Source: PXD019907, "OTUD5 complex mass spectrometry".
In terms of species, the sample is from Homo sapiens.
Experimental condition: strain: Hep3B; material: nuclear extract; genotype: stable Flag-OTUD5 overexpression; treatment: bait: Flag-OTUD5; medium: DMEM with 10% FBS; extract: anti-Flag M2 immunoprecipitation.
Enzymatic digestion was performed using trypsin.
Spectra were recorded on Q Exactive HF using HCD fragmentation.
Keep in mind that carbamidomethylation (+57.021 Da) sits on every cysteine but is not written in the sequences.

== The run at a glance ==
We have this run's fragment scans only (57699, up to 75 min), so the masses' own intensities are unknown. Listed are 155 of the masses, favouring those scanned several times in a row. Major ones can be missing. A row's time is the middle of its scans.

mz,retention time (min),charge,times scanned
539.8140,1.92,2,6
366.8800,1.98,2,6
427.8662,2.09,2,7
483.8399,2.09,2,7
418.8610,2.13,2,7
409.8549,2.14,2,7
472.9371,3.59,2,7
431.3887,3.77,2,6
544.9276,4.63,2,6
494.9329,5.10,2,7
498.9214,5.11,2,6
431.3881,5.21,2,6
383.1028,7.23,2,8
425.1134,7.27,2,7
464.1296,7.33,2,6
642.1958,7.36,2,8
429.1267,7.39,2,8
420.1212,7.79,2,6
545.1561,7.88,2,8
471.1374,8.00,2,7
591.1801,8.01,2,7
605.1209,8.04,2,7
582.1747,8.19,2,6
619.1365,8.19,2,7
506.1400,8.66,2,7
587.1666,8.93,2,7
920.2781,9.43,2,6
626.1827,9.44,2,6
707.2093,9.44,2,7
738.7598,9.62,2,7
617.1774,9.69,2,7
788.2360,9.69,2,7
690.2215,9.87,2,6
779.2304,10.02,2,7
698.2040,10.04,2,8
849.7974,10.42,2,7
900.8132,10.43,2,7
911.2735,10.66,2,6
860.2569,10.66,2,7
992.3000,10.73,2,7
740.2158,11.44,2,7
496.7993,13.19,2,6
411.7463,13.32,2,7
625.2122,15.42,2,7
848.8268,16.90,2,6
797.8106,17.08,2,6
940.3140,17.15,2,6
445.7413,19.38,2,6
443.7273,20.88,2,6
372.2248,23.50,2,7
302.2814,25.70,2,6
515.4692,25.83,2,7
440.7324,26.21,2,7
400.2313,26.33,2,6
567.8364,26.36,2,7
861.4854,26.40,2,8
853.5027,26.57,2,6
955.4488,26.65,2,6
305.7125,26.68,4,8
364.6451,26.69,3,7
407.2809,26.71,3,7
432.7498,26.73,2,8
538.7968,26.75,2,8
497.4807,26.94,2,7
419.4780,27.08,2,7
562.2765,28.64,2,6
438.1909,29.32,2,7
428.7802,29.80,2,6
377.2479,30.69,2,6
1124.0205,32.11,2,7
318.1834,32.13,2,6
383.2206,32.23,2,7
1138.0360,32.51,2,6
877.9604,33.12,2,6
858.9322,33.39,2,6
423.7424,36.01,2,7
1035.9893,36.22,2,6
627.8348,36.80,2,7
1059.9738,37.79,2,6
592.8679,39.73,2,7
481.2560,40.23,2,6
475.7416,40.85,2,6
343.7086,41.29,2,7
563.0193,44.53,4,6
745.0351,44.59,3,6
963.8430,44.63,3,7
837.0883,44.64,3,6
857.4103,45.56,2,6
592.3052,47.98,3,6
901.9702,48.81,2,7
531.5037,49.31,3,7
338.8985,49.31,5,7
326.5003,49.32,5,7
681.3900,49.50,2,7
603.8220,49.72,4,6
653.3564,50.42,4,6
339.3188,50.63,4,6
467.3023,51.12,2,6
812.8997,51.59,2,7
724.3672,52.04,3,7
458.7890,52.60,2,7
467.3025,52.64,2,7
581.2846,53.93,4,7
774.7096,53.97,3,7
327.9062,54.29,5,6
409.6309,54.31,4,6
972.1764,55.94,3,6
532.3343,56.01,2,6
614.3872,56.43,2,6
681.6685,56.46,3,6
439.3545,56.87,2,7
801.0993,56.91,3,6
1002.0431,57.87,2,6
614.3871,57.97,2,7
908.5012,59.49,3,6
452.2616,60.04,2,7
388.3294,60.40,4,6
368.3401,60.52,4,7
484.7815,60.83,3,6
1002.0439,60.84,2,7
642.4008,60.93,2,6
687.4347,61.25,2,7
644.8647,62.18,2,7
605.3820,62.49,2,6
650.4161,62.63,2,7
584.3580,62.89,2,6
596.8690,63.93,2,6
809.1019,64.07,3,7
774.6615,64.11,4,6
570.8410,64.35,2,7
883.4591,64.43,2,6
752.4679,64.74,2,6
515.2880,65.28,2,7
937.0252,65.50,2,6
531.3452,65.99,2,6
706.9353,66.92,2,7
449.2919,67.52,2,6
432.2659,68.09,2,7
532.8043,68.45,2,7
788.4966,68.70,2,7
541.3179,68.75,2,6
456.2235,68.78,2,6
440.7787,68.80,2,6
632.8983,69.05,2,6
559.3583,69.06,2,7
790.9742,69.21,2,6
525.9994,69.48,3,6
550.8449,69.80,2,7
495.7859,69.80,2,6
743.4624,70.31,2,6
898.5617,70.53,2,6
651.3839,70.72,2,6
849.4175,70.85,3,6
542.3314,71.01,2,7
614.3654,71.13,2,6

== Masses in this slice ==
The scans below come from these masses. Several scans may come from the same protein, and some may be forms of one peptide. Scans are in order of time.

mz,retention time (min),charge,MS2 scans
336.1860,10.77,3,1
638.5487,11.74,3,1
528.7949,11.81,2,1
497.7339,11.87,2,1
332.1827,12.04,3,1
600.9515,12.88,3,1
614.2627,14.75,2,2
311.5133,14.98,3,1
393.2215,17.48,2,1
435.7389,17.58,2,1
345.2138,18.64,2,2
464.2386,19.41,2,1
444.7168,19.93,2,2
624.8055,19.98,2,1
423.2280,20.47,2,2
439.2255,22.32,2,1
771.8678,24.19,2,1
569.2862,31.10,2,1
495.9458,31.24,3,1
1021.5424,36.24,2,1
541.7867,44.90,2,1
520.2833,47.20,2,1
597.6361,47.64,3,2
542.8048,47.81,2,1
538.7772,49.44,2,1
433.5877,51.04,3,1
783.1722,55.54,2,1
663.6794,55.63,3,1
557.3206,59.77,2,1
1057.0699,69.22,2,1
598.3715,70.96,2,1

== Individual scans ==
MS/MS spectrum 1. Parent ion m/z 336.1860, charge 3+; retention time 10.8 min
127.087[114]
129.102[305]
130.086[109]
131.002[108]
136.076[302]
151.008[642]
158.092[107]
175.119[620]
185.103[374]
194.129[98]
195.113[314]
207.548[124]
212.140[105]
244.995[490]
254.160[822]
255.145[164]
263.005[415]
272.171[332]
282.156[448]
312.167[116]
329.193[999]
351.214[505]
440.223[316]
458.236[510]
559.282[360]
Ions assigned: 175.12 -> y1 +R, 272.17 -> y2 +P, 329.19 -> y3 +G, 458.24 -> y4 +E, 559.28 -> y5 +T, 254.16 -> b2 +PR, 351.21 -> b3 +P, 158.09 -> y1-NH3, 255.15 -> y2-NH3, 312.17 -> y3-NH3, 440.22 -> y4-H2O, 195.11 -> internal PP
Best match: PRPPTEGPR
ID confidence: 99%

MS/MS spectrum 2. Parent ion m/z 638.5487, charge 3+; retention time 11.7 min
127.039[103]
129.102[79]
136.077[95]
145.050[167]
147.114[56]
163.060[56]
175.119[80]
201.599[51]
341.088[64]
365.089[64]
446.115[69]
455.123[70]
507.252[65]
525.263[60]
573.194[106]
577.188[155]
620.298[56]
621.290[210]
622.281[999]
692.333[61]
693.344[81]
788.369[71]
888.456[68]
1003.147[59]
Ions assigned: no ion series assigned
Best match: no peptide assigned

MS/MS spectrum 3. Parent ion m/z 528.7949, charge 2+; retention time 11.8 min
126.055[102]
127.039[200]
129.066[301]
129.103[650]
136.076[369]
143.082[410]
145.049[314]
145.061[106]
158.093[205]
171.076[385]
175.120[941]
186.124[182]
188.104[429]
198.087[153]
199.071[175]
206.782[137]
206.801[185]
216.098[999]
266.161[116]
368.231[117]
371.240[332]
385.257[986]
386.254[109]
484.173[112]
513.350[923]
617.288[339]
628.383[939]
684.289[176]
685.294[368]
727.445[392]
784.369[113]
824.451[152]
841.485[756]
Ions assigned: 175.12 -> y1 +R, 385.26 -> y3 +PL, 513.35 -> y4 +K, 628.38 -> y5 +D, 727.45 -> y6 +V, 841.49 -> y7 +N, 216.10 -> b2 +NT, 158.09 -> y1-NH3, 368.23 -> y3-NH3, 824.45 -> y7-NH3, 198.09 -> b2-H2O, 199.07 -> b2-NH3, 188.10 -> a2
Best match: NTNVDKPLR
ID confidence: 99%

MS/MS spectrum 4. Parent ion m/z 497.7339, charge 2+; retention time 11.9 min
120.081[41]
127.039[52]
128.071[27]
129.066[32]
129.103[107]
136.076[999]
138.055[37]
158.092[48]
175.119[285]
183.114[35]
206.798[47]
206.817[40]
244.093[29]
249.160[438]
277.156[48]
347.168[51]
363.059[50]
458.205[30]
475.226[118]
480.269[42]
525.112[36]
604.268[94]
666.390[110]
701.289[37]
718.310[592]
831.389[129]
Ions assigned: 175.12 -> y1 +R, 347.17 -> y3 +GD, 475.23 -> y4 +Q, 604.27 -> y5 +E, 718.31 -> y6 +N, 831.39 -> y7 +L, 277.16 -> b2 +YL, 158.09 -> y1-NH3, 701.29 -> y6-NH3, 249.16 -> a2, 244.09 -> internal NE, 136.08 -> imm Y
Best match: YLNEQGDR
ID confidence: 99%

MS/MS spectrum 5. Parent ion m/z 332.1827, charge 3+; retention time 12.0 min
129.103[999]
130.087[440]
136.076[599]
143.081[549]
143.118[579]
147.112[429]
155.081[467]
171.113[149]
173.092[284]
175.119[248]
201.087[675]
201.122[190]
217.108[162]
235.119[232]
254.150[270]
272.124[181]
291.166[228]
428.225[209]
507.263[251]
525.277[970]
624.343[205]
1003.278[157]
Ions assigned: 147.11 -> y1 +K, 291.17 -> y3 +GS, 428.23 -> y4 +H, 525.28 -> y5 +P, 624.34 -> y6 +V, 171.11 -> b2 +VA, 129.10 -> y1-H2O, 130.09 -> y1-NH3, 507.26 -> y5-H2O, 143.12 -> a2, 143.08 -> internal AA, 173.09 -> internal AE-CO, 201.09 -> internal AE, 235.12 -> internal PH, 272.12 -> internal AAE
Best match: VAAEVPHGSK
ID confidence: 99%

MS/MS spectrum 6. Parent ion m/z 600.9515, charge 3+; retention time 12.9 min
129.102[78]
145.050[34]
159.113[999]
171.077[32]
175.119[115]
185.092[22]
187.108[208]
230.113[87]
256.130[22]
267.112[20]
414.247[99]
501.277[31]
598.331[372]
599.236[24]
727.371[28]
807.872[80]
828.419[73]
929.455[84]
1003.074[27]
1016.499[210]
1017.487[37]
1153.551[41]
Ions assigned: 175.12 -> y1 +R, 414.25 -> y4 +PAA, 501.28 -> y5 +S, 598.33 -> y6 +P, 727.37 -> y7 +E, 828.42 -> y8 +T, 1016.50 -> y10 +ST, 1153.55 -> y11 +H, 807.87 -> y16^2+, 187.11 -> b2 +SV, 256.13 -> b3-H2O, 159.11 -> a2, 185.09 -> internal PS
Best match: SVSSASEHSTTEPSPAAR
ID confidence: 99%

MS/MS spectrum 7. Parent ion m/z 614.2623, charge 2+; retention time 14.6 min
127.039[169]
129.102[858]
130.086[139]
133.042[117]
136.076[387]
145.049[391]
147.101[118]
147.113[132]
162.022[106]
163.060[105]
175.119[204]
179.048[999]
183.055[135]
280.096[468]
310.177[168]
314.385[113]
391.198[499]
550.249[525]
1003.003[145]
Ions assigned: 179.05 -> y1 +C, 280.10 -> y2 +T, 391.20 -> b3 +KFD, 133.04 -> imm C(cam)
Best match: KFDPM(+15.99)GQQTC
ID confidence: 65%
Alternative assignments: KFDP(+15.99)MGQQTC (confidence 20%)
Positional isomers that this scan does not fully resolve.

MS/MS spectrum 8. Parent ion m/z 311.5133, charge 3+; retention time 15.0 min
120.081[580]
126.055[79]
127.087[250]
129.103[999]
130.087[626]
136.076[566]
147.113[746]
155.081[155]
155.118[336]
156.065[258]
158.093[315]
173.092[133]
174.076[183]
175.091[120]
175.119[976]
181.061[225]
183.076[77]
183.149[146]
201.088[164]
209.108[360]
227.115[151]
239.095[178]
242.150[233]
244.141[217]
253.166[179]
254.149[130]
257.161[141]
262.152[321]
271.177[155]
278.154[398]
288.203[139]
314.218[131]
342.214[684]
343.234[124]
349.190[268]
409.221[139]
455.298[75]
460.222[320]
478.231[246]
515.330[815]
Ions assigned: 147.11 -> y1 +K, 278.15 -> y2 +M, 349.19 -> y3 +A, 478.23 -> y4 +E, 271.18 -> b3 +KAA, 342.21 -> b4 +A, 455.30 -> b5 +L, 129.10 -> y1-H2O, 130.09 -> y1-NH3, 460.22 -> y4-H2O, 253.17 -> b3-H2O, 254.15 -> b3-NH3, 127.09 -> b3-H2O^2+, 314.22 -> a4
Best match: KAAALEAMK
ID confidence: 99%

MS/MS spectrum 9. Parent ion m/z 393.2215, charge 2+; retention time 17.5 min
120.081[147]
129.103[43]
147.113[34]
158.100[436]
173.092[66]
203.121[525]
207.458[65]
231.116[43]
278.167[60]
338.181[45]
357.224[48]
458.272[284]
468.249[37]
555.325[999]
Ions assigned: no ion series assigned
Best match: no confident match

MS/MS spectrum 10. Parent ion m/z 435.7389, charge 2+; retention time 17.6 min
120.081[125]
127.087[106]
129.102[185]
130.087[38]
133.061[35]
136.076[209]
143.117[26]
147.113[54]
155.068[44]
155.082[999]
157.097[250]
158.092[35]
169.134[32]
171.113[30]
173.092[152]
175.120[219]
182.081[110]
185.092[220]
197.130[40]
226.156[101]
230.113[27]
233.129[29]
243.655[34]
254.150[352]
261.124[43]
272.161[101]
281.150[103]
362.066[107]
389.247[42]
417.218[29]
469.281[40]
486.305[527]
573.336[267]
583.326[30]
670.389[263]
Ions assigned: 175.12 -> y1 +R, 389.25 -> y3 +TL, 486.31 -> y4 +P, 243.66 -> y4^2+, 573.34 -> y5 +S, 670.39 -> y6 +P, 158.09 -> y1-NH3, 469.28 -> y4-NH3, 173.09 -> a2
Best match: EAPSPTLR
ID confidence: 98%

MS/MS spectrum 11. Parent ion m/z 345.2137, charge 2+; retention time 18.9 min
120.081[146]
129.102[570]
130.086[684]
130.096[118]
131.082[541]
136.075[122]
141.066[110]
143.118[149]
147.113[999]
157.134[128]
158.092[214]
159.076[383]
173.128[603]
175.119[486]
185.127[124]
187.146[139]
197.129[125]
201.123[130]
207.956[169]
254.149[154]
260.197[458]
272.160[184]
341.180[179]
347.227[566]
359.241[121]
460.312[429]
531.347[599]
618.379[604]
Ions assigned: 147.11 -> y1 +K, 260.20 -> y2 +I, 347.23 -> y3 +S, 460.31 -> y4 +I, 531.35 -> y5 +A, 618.38 -> y6 +S, 159.08 -> b2 +AS, 129.10 -> y1-H2O, 130.09 -> y1-NH3, 141.07 -> b2-H2O, 131.08 -> a2, 157.13 -> internal AI-CO, 173.13 -> internal IS-CO, 185.13 -> internal AI, 201.12 -> internal IS, 254.15 -> internal SAI-H2O, 272.16 -> internal SAI
Best match: ASAISIK
ID confidence: 99%

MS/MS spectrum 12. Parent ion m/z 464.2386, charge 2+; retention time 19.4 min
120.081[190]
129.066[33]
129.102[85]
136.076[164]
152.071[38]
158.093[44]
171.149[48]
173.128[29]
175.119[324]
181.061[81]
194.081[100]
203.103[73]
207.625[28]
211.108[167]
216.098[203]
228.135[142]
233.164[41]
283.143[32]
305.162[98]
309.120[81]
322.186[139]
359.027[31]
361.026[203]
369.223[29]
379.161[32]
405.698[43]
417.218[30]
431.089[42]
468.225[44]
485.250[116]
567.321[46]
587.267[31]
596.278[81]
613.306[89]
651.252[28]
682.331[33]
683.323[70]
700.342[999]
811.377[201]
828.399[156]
Ions assigned: 175.12 -> y1 +R, 322.19 -> y2 +F, 485.25 -> y3 +Y, 613.31 -> y4 +Q, 700.34 -> y5 +S, 828.40 -> y6 +Q, 228.14 -> b2 +VQ, 158.09 -> y1-NH3, 305.16 -> y2-NH3, 468.23 -> y3-NH3, 596.28 -> y4-NH3, 682.33 -> y5-H2O, 811.38 -> y6-NH3, 405.70 -> y6-H2O^2+, 211.11 -> b2-NH3, 216.10 -> internal QS, 379.16 -> internal SQY, 120.08 -> imm F, 136.08 -> imm Y
Best match: VQSQYFR
ID confidence: 99%

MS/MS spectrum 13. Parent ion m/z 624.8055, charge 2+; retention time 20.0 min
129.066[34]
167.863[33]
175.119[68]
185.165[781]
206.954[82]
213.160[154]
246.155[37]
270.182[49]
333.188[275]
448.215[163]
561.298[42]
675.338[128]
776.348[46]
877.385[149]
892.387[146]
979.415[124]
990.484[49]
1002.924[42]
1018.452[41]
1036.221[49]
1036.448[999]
Ions assigned: 175.12 -> y1 +R, 246.16 -> y2 +A, 333.19 -> y3 +S, 448.22 -> y4 +D, 561.30 -> y5 +L, 675.34 -> y6 +N, 892.39 -> y8 +GC, 979.42 -> y9 +S, 1036.45 -> y10 +G, 213.16 -> b2 +VI, 270.18 -> b3 +G, 1018.45 -> y10-H2O, 185.17 -> a2
Best match: VIGSGCNLDSAR
ID confidence: 99%

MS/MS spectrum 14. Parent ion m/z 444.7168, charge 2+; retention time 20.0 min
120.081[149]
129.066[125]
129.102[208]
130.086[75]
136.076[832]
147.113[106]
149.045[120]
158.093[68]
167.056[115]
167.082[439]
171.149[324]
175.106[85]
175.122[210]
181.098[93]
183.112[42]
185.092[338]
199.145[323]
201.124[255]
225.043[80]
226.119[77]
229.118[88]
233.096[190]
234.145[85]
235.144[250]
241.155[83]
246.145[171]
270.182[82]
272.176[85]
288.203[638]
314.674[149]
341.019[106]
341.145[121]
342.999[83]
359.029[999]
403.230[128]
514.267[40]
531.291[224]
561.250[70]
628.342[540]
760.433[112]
Ions assigned: 175.12 -> y1 +R, 288.20 -> y2 +L, 403.23 -> y3 +D, 531.29 -> y4 +Q, 628.34 -> y5 +P, 314.67 -> y5^2+, 158.09 -> y1-NH3, 514.27 -> y4-NH3, 233.10 -> a2, 341.15 -> internal PQD
Best match: EMPQDLR
ID confidence: 99%

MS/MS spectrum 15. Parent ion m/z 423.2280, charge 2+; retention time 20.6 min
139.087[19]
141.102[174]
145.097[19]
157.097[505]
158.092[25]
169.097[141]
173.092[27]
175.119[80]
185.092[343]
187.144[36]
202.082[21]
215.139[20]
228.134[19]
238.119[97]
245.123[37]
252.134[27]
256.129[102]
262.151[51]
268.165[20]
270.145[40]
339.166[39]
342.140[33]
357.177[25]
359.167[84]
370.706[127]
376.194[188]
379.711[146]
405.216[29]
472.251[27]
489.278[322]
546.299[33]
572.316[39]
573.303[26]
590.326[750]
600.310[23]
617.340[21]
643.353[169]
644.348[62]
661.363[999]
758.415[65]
Ions assigned: 175.12 -> y1 +R, 262.15 -> y2 +S, 661.36 -> y6, 758.42 -> y7 +P, 379.71 -> y7^2+, 185.09 -> b2 +SP, 158.09 -> y1-NH3, 245.12 -> y2-NH3, 643.35 -> y6-H2O, 370.71 -> y7-H2O^2+, 157.10 -> a2
Best match: SPSKSPSR
ID confidence: 75%
Alternative assignments: SPETKQR (confidence 20%)
The evidence is split between these peptides.

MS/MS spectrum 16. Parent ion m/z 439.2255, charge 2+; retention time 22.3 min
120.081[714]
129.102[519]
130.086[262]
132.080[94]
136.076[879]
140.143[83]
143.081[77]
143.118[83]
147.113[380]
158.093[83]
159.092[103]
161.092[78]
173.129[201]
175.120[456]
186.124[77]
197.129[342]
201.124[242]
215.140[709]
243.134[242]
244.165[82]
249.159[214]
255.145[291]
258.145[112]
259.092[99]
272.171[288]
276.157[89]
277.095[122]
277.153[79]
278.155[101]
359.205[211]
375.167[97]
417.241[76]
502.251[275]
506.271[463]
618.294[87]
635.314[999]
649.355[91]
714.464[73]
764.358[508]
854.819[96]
Ions assigned: 175.12 -> y1 +R, 272.17 -> y2 +P, 359.21 -> y3 +S, 506.27 -> y4 +F, 635.31 -> y5 +E, 764.36 -> y6 +E, 243.13 -> b2 +LE, 158.09 -> y1-NH3, 255.15 -> y2-NH3, 215.14 -> a2, 259.09 -> internal EE, 120.08 -> imm F
Best match: LEEFSPR
ID confidence: 99%

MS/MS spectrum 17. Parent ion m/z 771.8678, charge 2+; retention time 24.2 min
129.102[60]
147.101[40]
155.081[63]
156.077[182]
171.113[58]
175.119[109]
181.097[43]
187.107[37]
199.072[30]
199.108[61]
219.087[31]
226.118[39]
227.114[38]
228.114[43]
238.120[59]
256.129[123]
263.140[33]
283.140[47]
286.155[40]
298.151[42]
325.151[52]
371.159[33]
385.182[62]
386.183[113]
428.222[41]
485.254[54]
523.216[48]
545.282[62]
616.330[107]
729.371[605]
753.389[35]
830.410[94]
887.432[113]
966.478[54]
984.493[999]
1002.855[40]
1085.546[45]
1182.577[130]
Ions assigned: 175.12 -> y1 +R, 545.28 -> y5, 729.37 -> y7 +PS, 830.41 -> y8 +T, 887.43 -> y9 +G, 984.49 -> y10 +P, 1085.55 -> y11 +T, 1182.58 -> y12 +P, 966.48 -> y10-H2O, 199.07 -> b2-H2O, 155.08 -> internal GP, 171.11 -> internal PT-CO, 181.10 -> internal PT-H2O, 199.11 -> internal PT, 238.12 -> internal GPT-H2O, 256.13 -> internal GPT
Best match: DTSGPTPGTPSPAMAR
ID confidence: 99%

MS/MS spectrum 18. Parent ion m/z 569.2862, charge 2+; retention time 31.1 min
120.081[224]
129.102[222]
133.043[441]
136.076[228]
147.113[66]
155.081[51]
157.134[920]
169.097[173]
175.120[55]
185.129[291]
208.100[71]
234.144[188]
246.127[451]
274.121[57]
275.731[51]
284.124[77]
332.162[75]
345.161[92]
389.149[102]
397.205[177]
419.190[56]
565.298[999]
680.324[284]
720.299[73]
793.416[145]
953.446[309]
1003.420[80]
Ions assigned: 147.11 -> y1 +K, 234.14 -> y2 +S, 397.21 -> y3 +Y, 565.30 -> y5 +PA, 680.32 -> y6 +D, 793.42 -> y7 +I, 953.45 -> y8 +C, 185.13 -> b2 +AI, 345.16 -> b3 +C, 129.10 -> y1-H2O, 157.13 -> a2, 169.10 -> internal PA, 246.13 -> internal IC-CO, 274.12 -> internal IC, 284.12 -> internal DPA, 332.16 -> internal PAY, 389.15 -> internal CID, 419.19 -> internal PAYS, 133.04 -> imm C(cam), 136.08 -> imm Y
Best match: AICIDPAYSK
ID confidence: 99%

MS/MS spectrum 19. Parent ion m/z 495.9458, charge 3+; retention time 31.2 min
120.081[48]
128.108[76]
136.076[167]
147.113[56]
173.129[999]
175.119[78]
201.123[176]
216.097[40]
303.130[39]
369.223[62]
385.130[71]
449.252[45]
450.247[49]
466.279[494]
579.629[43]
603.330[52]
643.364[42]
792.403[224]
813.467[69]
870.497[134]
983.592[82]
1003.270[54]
Ions assigned: 175.12 -> y1 +R, 369.22 -> y3 +PP, 466.28 -> y4 +P, 603.33 -> y5 +H, 813.47 -> y7 +PI, 870.50 -> y8 +G, 983.59 -> y9 +L, 643.36 -> y12^2+ +SSQ, 201.12 -> b2 +SI, 449.25 -> y4-NH3, 173.13 -> a2, 216.10 -> internal SQ, 303.13 -> internal SSQ
Best match: SISSQLGPIHPPPR
ID confidence: 99%

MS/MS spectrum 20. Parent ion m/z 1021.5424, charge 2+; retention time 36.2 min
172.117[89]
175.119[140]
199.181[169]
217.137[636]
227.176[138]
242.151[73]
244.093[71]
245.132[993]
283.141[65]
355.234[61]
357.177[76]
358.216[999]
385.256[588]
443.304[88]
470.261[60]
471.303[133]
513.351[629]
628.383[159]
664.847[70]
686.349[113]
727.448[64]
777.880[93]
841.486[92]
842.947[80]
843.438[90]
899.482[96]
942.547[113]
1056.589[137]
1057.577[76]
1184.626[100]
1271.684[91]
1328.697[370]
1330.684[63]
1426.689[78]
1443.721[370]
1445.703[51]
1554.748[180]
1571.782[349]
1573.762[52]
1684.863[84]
Against scan 3, this peptide measures about 985.50 Da heavier. The peaks in common include scan 3's y1, y3, y4, y5, y6 and y7.
Ions assigned: 175.12 -> y1 +R, 385.26 -> y3 +PL, 513.35 -> y4 +K, 628.38 -> y5 +D, 727.45 -> y6 +V, 841.49 -> y7 +N, 942.55 -> y8 +T, 1056.59 -> y9 +N, 1184.63 -> y10 +Q, 1271.68 -> y11 +S, 1328.70 -> y12 +G, 664.85 -> y12^2+, 1443.72 -> y13 +D, 1571.78 -> y14 +Q, 1684.86 -> y15 +I, 842.95 -> y15^2+, 899.48 -> y16^2+ +L, 245.13 -> b2 +MI, 358.22 -> b3 +L, 471.30 -> b4 +I, 1426.69 -> y13-NH3, 1554.75 -> y14-NH3, 777.88 -> y14-NH3^2+, 217.14 -> a2, 443.30 -> a4, 199.18 -> internal IL-CO, 227.18 -> internal IL, 242.15 -> internal IQ, 244.09 -> internal QD, 355.23 -> internal LIQ, 357.18 -> internal IQD, 470.26 -> internal LIQD
Best match: MILIQDGSQNTNVDKPLR
ID confidence: 99%

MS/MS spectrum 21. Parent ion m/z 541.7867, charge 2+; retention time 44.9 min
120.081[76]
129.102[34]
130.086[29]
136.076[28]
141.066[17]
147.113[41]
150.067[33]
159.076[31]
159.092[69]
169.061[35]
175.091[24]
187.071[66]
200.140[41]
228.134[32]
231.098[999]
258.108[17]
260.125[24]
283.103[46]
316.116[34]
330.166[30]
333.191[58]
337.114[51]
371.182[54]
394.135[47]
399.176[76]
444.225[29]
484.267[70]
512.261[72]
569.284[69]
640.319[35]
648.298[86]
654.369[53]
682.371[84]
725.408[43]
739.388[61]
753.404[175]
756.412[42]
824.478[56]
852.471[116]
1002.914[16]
Ions assigned: 231.10 -> y2 +PD, 330.17 -> y3 +V, 399.18 -> b4, 512.26 -> b5 +I, 569.28 -> b6 +G, 682.37 -> b7 +I, 753.40 -> b8 +A, 852.47 -> b9 +V, 371.18 -> a4, 484.27 -> a5, 654.37 -> a7, 725.41 -> a8, 824.48 -> a9, 120.08 -> imm F
Best match: GFGHIGIAVPD
ID confidence: 99%

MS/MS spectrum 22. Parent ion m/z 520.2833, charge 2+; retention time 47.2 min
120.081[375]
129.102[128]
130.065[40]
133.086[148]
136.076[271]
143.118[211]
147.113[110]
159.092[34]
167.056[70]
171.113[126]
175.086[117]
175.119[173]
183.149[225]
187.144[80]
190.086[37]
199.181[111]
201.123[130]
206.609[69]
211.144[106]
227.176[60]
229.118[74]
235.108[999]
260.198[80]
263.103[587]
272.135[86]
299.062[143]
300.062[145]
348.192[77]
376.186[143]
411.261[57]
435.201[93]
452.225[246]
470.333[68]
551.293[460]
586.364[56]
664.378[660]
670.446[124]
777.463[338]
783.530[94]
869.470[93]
Ions assigned: 175.12 -> y1 +R, 452.23 -> y3 +YN, 551.29 -> y4 +V, 664.38 -> y5 +L, 777.46 -> y6 +L, 263.10 -> b2 +DF, 376.19 -> b3 +L, 272.14 -> y2-NH3, 435.20 -> y3-NH3, 235.11 -> a2, 348.19 -> a3, 199.18 -> internal LL-CO, 227.18 -> internal LL, 120.08 -> imm F, 136.08 -> imm Y
Best match: DFLLVYNR
ID confidence: 99%

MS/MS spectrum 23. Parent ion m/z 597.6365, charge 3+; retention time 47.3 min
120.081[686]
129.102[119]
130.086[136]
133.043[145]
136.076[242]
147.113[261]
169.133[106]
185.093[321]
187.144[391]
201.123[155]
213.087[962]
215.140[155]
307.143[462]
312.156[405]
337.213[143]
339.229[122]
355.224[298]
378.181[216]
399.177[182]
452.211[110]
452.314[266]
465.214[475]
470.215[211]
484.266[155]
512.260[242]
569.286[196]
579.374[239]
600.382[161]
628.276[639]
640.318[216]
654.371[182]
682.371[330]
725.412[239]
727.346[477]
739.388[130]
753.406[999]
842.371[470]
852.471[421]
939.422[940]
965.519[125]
Relative to scan 21, the neutral mass is about 708.33 Da heavier. The peaks in common include that scan's b4, b5, b6, b7, b8 and b9. Shifted by that mass: that scan's y2 to 939.42 (y8 here).
Ions assigned: 147.11 -> y1 +K, 307.14 -> y2 +C, 378.18 -> y3 +A, 465.21 -> y4 +S, 628.28 -> y5 +Y, 727.35 -> y6 +V, 842.37 -> y7 +D, 939.42 -> y8 +P, 470.22 -> y8^2+, 640.32 -> y12^2+, 399.18 -> b4, 512.26 -> b5 +I, 569.29 -> b6 +G, 682.37 -> b7 +I, 753.41 -> b8 +A, 852.47 -> b9 +V, 129.10 -> y1-H2O, 130.09 -> y1-NH3, 484.27 -> a5, 654.37 -> a7, 725.41 -> a8, 185.09 -> internal PD-CO, 213.09 -> internal PD, 312.16 -> internal VPD, 120.08 -> imm F, 133.04 -> imm C(cam), 136.08 -> imm Y
Best match: GFGHIGIAVPDVYSACK
ID confidence: 99%

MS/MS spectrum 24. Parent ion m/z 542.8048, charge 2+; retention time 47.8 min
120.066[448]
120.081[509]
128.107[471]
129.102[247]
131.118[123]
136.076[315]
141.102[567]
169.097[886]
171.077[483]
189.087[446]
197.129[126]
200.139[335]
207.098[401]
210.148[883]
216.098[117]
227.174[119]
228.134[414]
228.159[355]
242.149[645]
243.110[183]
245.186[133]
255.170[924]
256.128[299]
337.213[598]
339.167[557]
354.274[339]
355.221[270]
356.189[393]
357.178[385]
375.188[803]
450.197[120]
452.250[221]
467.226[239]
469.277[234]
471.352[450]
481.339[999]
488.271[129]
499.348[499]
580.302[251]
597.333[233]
Ions assigned: 120.07 -> y1 +T, 207.10 -> y2 +S, 375.19 -> y4 +PA, 488.27 -> y5 +I, 242.15 -> b3 +GAL, 597.33 -> b6 +QNI, 189.09 -> y2-H2O, 357.18 -> y4-H2O, 467.23 -> b5-NH3, 580.30 -> b6-NH3, 256.13 -> internal PAS, 469.28 -> internal LQNI
Best match: GALQNIIPAST
ID confidence: 99%

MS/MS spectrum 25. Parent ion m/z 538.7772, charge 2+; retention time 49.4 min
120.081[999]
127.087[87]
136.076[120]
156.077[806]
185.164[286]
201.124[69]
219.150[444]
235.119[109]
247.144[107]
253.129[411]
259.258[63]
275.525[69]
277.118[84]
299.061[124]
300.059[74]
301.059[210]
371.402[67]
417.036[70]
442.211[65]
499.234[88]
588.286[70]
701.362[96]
Ions assigned: 156.08 -> y1 +H, 588.29 -> y5, 701.36 -> y6 +L, 247.14 -> b2 +VF, 219.15 -> a2, 201.12 -> internal SL, 277.12 -> internal FE, 120.08 -> imm F
Best match: VFELMTSLH
ID confidence: 99%

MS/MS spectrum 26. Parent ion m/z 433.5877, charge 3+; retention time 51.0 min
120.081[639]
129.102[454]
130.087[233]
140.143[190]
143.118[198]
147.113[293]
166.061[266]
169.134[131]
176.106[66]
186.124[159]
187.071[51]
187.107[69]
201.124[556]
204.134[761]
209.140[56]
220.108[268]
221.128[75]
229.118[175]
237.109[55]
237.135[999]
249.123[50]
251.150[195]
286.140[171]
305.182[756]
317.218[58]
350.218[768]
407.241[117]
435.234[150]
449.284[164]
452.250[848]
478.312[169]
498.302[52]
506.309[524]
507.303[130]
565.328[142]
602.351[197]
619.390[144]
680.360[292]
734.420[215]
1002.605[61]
Ions assigned: 147.11 -> y1 +K, 204.13 -> y2 +G, 305.18 -> y3 +T, 452.25 -> y4 +F, 565.33 -> y5 +I, 680.36 -> y6 +D, 237.14 -> b2 +VH, 350.22 -> b3 +L, 449.28 -> b4 +V, 506.31 -> b5 +G, 619.39 -> b6 +I, 734.42 -> b7 +D, 129.10 -> y1-H2O, 130.09 -> y1-NH3, 186.12 -> y2-H2O, 187.11 -> y2-NH3, 209.14 -> a2, 478.31 -> a5, 201.12 -> internal ID-CO, 221.13 -> internal FT-CO, 229.12 -> internal ID, 249.12 -> internal FT, 251.15 -> internal HL, 286.14 -> internal GID, 407.24 -> internal HLVG, 120.08 -> imm F
Best match: VHLVGIDIFTGK
ID confidence: 99%

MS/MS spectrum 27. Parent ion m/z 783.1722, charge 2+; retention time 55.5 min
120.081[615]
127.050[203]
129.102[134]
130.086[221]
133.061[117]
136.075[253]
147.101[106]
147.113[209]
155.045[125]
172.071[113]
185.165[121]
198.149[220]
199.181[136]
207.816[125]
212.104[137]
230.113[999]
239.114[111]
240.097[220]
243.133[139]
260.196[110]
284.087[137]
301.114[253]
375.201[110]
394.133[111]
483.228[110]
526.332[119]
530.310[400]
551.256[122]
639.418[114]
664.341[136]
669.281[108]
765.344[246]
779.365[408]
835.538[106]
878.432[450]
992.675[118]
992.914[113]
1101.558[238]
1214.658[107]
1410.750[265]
Ions assigned: no ion series assigned
Best match: no reliable match

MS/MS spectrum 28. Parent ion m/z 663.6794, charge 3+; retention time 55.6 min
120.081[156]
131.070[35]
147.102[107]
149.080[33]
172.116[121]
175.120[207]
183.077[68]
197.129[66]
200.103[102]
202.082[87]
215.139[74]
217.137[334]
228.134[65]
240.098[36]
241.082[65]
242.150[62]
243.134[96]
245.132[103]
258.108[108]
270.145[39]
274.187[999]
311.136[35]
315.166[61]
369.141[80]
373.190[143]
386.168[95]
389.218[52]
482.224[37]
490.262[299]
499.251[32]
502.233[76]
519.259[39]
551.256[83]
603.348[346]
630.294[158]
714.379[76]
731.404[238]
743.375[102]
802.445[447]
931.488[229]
Ions assigned: 175.12 -> y1 +R, 258.11 -> b3 +AGE, 499.25 -> b5 +IQ, 240.10 -> b3-H2O, 482.22 -> b5-NH3, 120.08 -> imm F
Best match: AGEIQFVAENAESRAQLR
ID confidence: 50%
Alternative assignments: AGEQIFVAENAESRAQLR (confidence 10%)
These differ by one swap of neighbours.

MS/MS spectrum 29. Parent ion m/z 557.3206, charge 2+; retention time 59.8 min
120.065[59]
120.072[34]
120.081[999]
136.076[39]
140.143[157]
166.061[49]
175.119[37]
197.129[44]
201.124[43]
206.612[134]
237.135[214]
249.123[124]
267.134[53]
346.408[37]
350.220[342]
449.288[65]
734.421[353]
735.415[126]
Compared with scan 26, this peptide measures about 185.11 Da lighter. Recurring here: that scan's b2, b3, b4 and b7. Shifted by that mass: scan 26's y3 to 120.07 (y1 here), y4 to 267.13 (y2 here).
Ions assigned: 120.07 -> y1 +T, 267.13 -> y2 +F, 237.14 -> b2 +VH, 350.22 -> b3 +L, 449.29 -> b4 +V, 734.42 -> b7 +GID, 249.12 -> y2-H2O, 120.08 -> imm F
Best match: VHLVGIDIFT
ID confidence: 99%

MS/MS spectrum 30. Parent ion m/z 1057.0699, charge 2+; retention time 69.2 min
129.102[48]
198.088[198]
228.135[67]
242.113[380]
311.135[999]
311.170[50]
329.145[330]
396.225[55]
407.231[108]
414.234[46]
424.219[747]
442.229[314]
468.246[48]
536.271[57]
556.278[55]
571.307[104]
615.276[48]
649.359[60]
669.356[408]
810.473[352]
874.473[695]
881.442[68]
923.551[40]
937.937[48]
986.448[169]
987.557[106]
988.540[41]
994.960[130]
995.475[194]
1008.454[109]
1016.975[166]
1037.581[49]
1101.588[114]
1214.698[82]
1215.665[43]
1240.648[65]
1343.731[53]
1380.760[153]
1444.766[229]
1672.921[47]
Ions assigned: 407.23 -> y3 +M(+15.99)LK, 536.27 -> y4 +E, 649.36 -> y5 +L, 874.47 -> y7 +PQ, 987.56 -> y8 +L, 1101.59 -> y9 +N, 1214.70 -> y10 +L, 1343.73 -> y11 +E, 1444.77 -> y12 +T, 242.11 -> b2 +(+42.01)-AQ, 329.15 -> b3 +S, 442.23 -> b4 +I, 556.28 -> b5 +N, 669.36 -> b6 +I, 129.10 -> y1-H2O, 810.47 -> y7-CH4SO, 923.55 -> y8-CH4SO, 311.14 -> b3-H2O, 424.22 -> b4-H2O, 881.44 -> b8-H2O, 414.23 -> a4, 228.14 -> internal IN, 468.25 -> internal PQLE
Best match: (+42.01)-AQSINITELNLPQLEM(+15.99)LK
ID confidence: 99%

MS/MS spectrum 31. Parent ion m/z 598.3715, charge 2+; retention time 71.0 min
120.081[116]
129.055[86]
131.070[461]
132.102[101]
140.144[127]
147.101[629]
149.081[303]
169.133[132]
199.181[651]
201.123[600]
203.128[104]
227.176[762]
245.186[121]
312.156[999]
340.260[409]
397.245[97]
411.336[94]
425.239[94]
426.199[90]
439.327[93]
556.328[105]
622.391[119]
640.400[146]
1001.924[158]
Ions assigned: 132.10 -> y1 +L, 245.19 -> y2 +I, 556.33 -> y5 +PVD, 227.18 -> b2 +LL, 340.26 -> b3 +I, 439.33 -> b4 +V, 640.40 -> b6 +SN, 622.39 -> b6-H2O, 199.18 -> a2, 411.34 -> a4, 312.16 -> internal PVD, 425.24 -> internal PVDI, 426.20 -> internal NPVD
Best match: LLIVSNPVDIL
ID confidence: 95%

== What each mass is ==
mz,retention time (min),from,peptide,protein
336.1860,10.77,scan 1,PRPPTEGPR,PRR36
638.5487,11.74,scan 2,unlabelled,-
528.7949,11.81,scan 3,NTNVDKPLR,KHSRP
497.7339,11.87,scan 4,YLNEQGDR,NOP10
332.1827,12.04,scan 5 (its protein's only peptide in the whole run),VAAEVPHGSK,WIZ (or a close relative) (rests on one peptide)
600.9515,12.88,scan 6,SVSSASEHSTTEPSPAAR,PRR36
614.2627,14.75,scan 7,KFDPM(+15.99)GQQTC (site uncertain),NOP10
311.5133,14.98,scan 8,KAAALEAMK,STIP1
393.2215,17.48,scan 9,unlabelled,-
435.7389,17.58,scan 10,EAPSPTLR,APC
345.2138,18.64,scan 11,ASAISIK,PCNP
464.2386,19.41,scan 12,VQSQYFR,AMOT
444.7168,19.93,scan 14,EMPQDLR,SGTA
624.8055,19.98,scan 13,VIGSGCNLDSAR,LDHA (or a close relative)
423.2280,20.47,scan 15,SPSKSPSR (uncertain),"OBSCN, if the peptide is right"
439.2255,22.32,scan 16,LEEFSPR,TCF20 (or a close relative)
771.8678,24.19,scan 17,DTSGPTPGTPSPAMAR,PRR36
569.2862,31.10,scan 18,AICIDPAYSK,SGTA
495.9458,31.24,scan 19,SISSQLGPIHPPPR,KHSRP
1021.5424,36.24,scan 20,MILIQDGSQNTNVDKPLR,KHSRP
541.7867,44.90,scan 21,GFGHIGIAVPD,GLO1
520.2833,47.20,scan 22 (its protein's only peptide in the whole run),DFLLVYNR,TIMM10B (rests on one peptide)
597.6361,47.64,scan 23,GFGHIGIAVPDVYSACK,GLO1
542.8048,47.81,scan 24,GALQNIIPAST,GAPDH
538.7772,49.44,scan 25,VFELMTSLH,PSME1
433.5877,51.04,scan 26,VHLVGIDIFTGK,EIF5A (or a close relative)
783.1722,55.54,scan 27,unlabelled,-
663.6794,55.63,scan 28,AGEIQFVAENAESRAQLR (uncertain),"OBSCN (or a close relative), if the peptide is right"
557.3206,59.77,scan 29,VHLVGIDIFT,EIF5A (or a close relative)
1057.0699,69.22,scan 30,(+42.01)-AQSINITELNLPQLEM(+15.99)LK,PFDN5
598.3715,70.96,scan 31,LLIVSNPVDIL,LDHA (or a close relative)

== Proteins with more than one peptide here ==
- Scans 1, 6 and 17: 3 peptides of Proline-rich protein 36 (PRR36, Q9H6K5). These scans cover residues 163-178, 198-206 and 208-225 of its 1346 residues.
- Scans 3, 19 and 20: 3 peptides of Far upstream element-binding protein 2 (KHSRP, Q92945). These scans cover residues 129-142 and 267-284 of its 711 residues.
- Scans 4 and 7: 2 peptides of H/ACA ribonucleoprotein complex subunit 3 (NOP10, Q9NPE3). These scans cover residues 6-13 and 19-28 of its 64 residues.
- Scans 13 and 31: 2 peptides of L-lactate dehydrogenase A chain (LDHA, P00338). These scans cover residues 133-143 and 158-169 of its 332 residues. Each could also come from a close relative.
- Scans 14 and 18: 2 peptides of Small glutamine-rich tetratricopeptide repeat-containing protein alpha (SGTA, O43765). These scans cover residues 70-76 and 151-160 of its 313 residues.
- Scans 21 and 23: 2 peptides of Lactoylglutathione lyase (GLO1, Q04760). These scans cover residues 124-140 of its 184 residues.
- Scans 26 and 29: 2 peptides of Eukaryotic translation initiation factor 5A-1 (EIF5A, P63241). These scans cover residues 56-67 of its 154 residues. Each could also come from a close relative.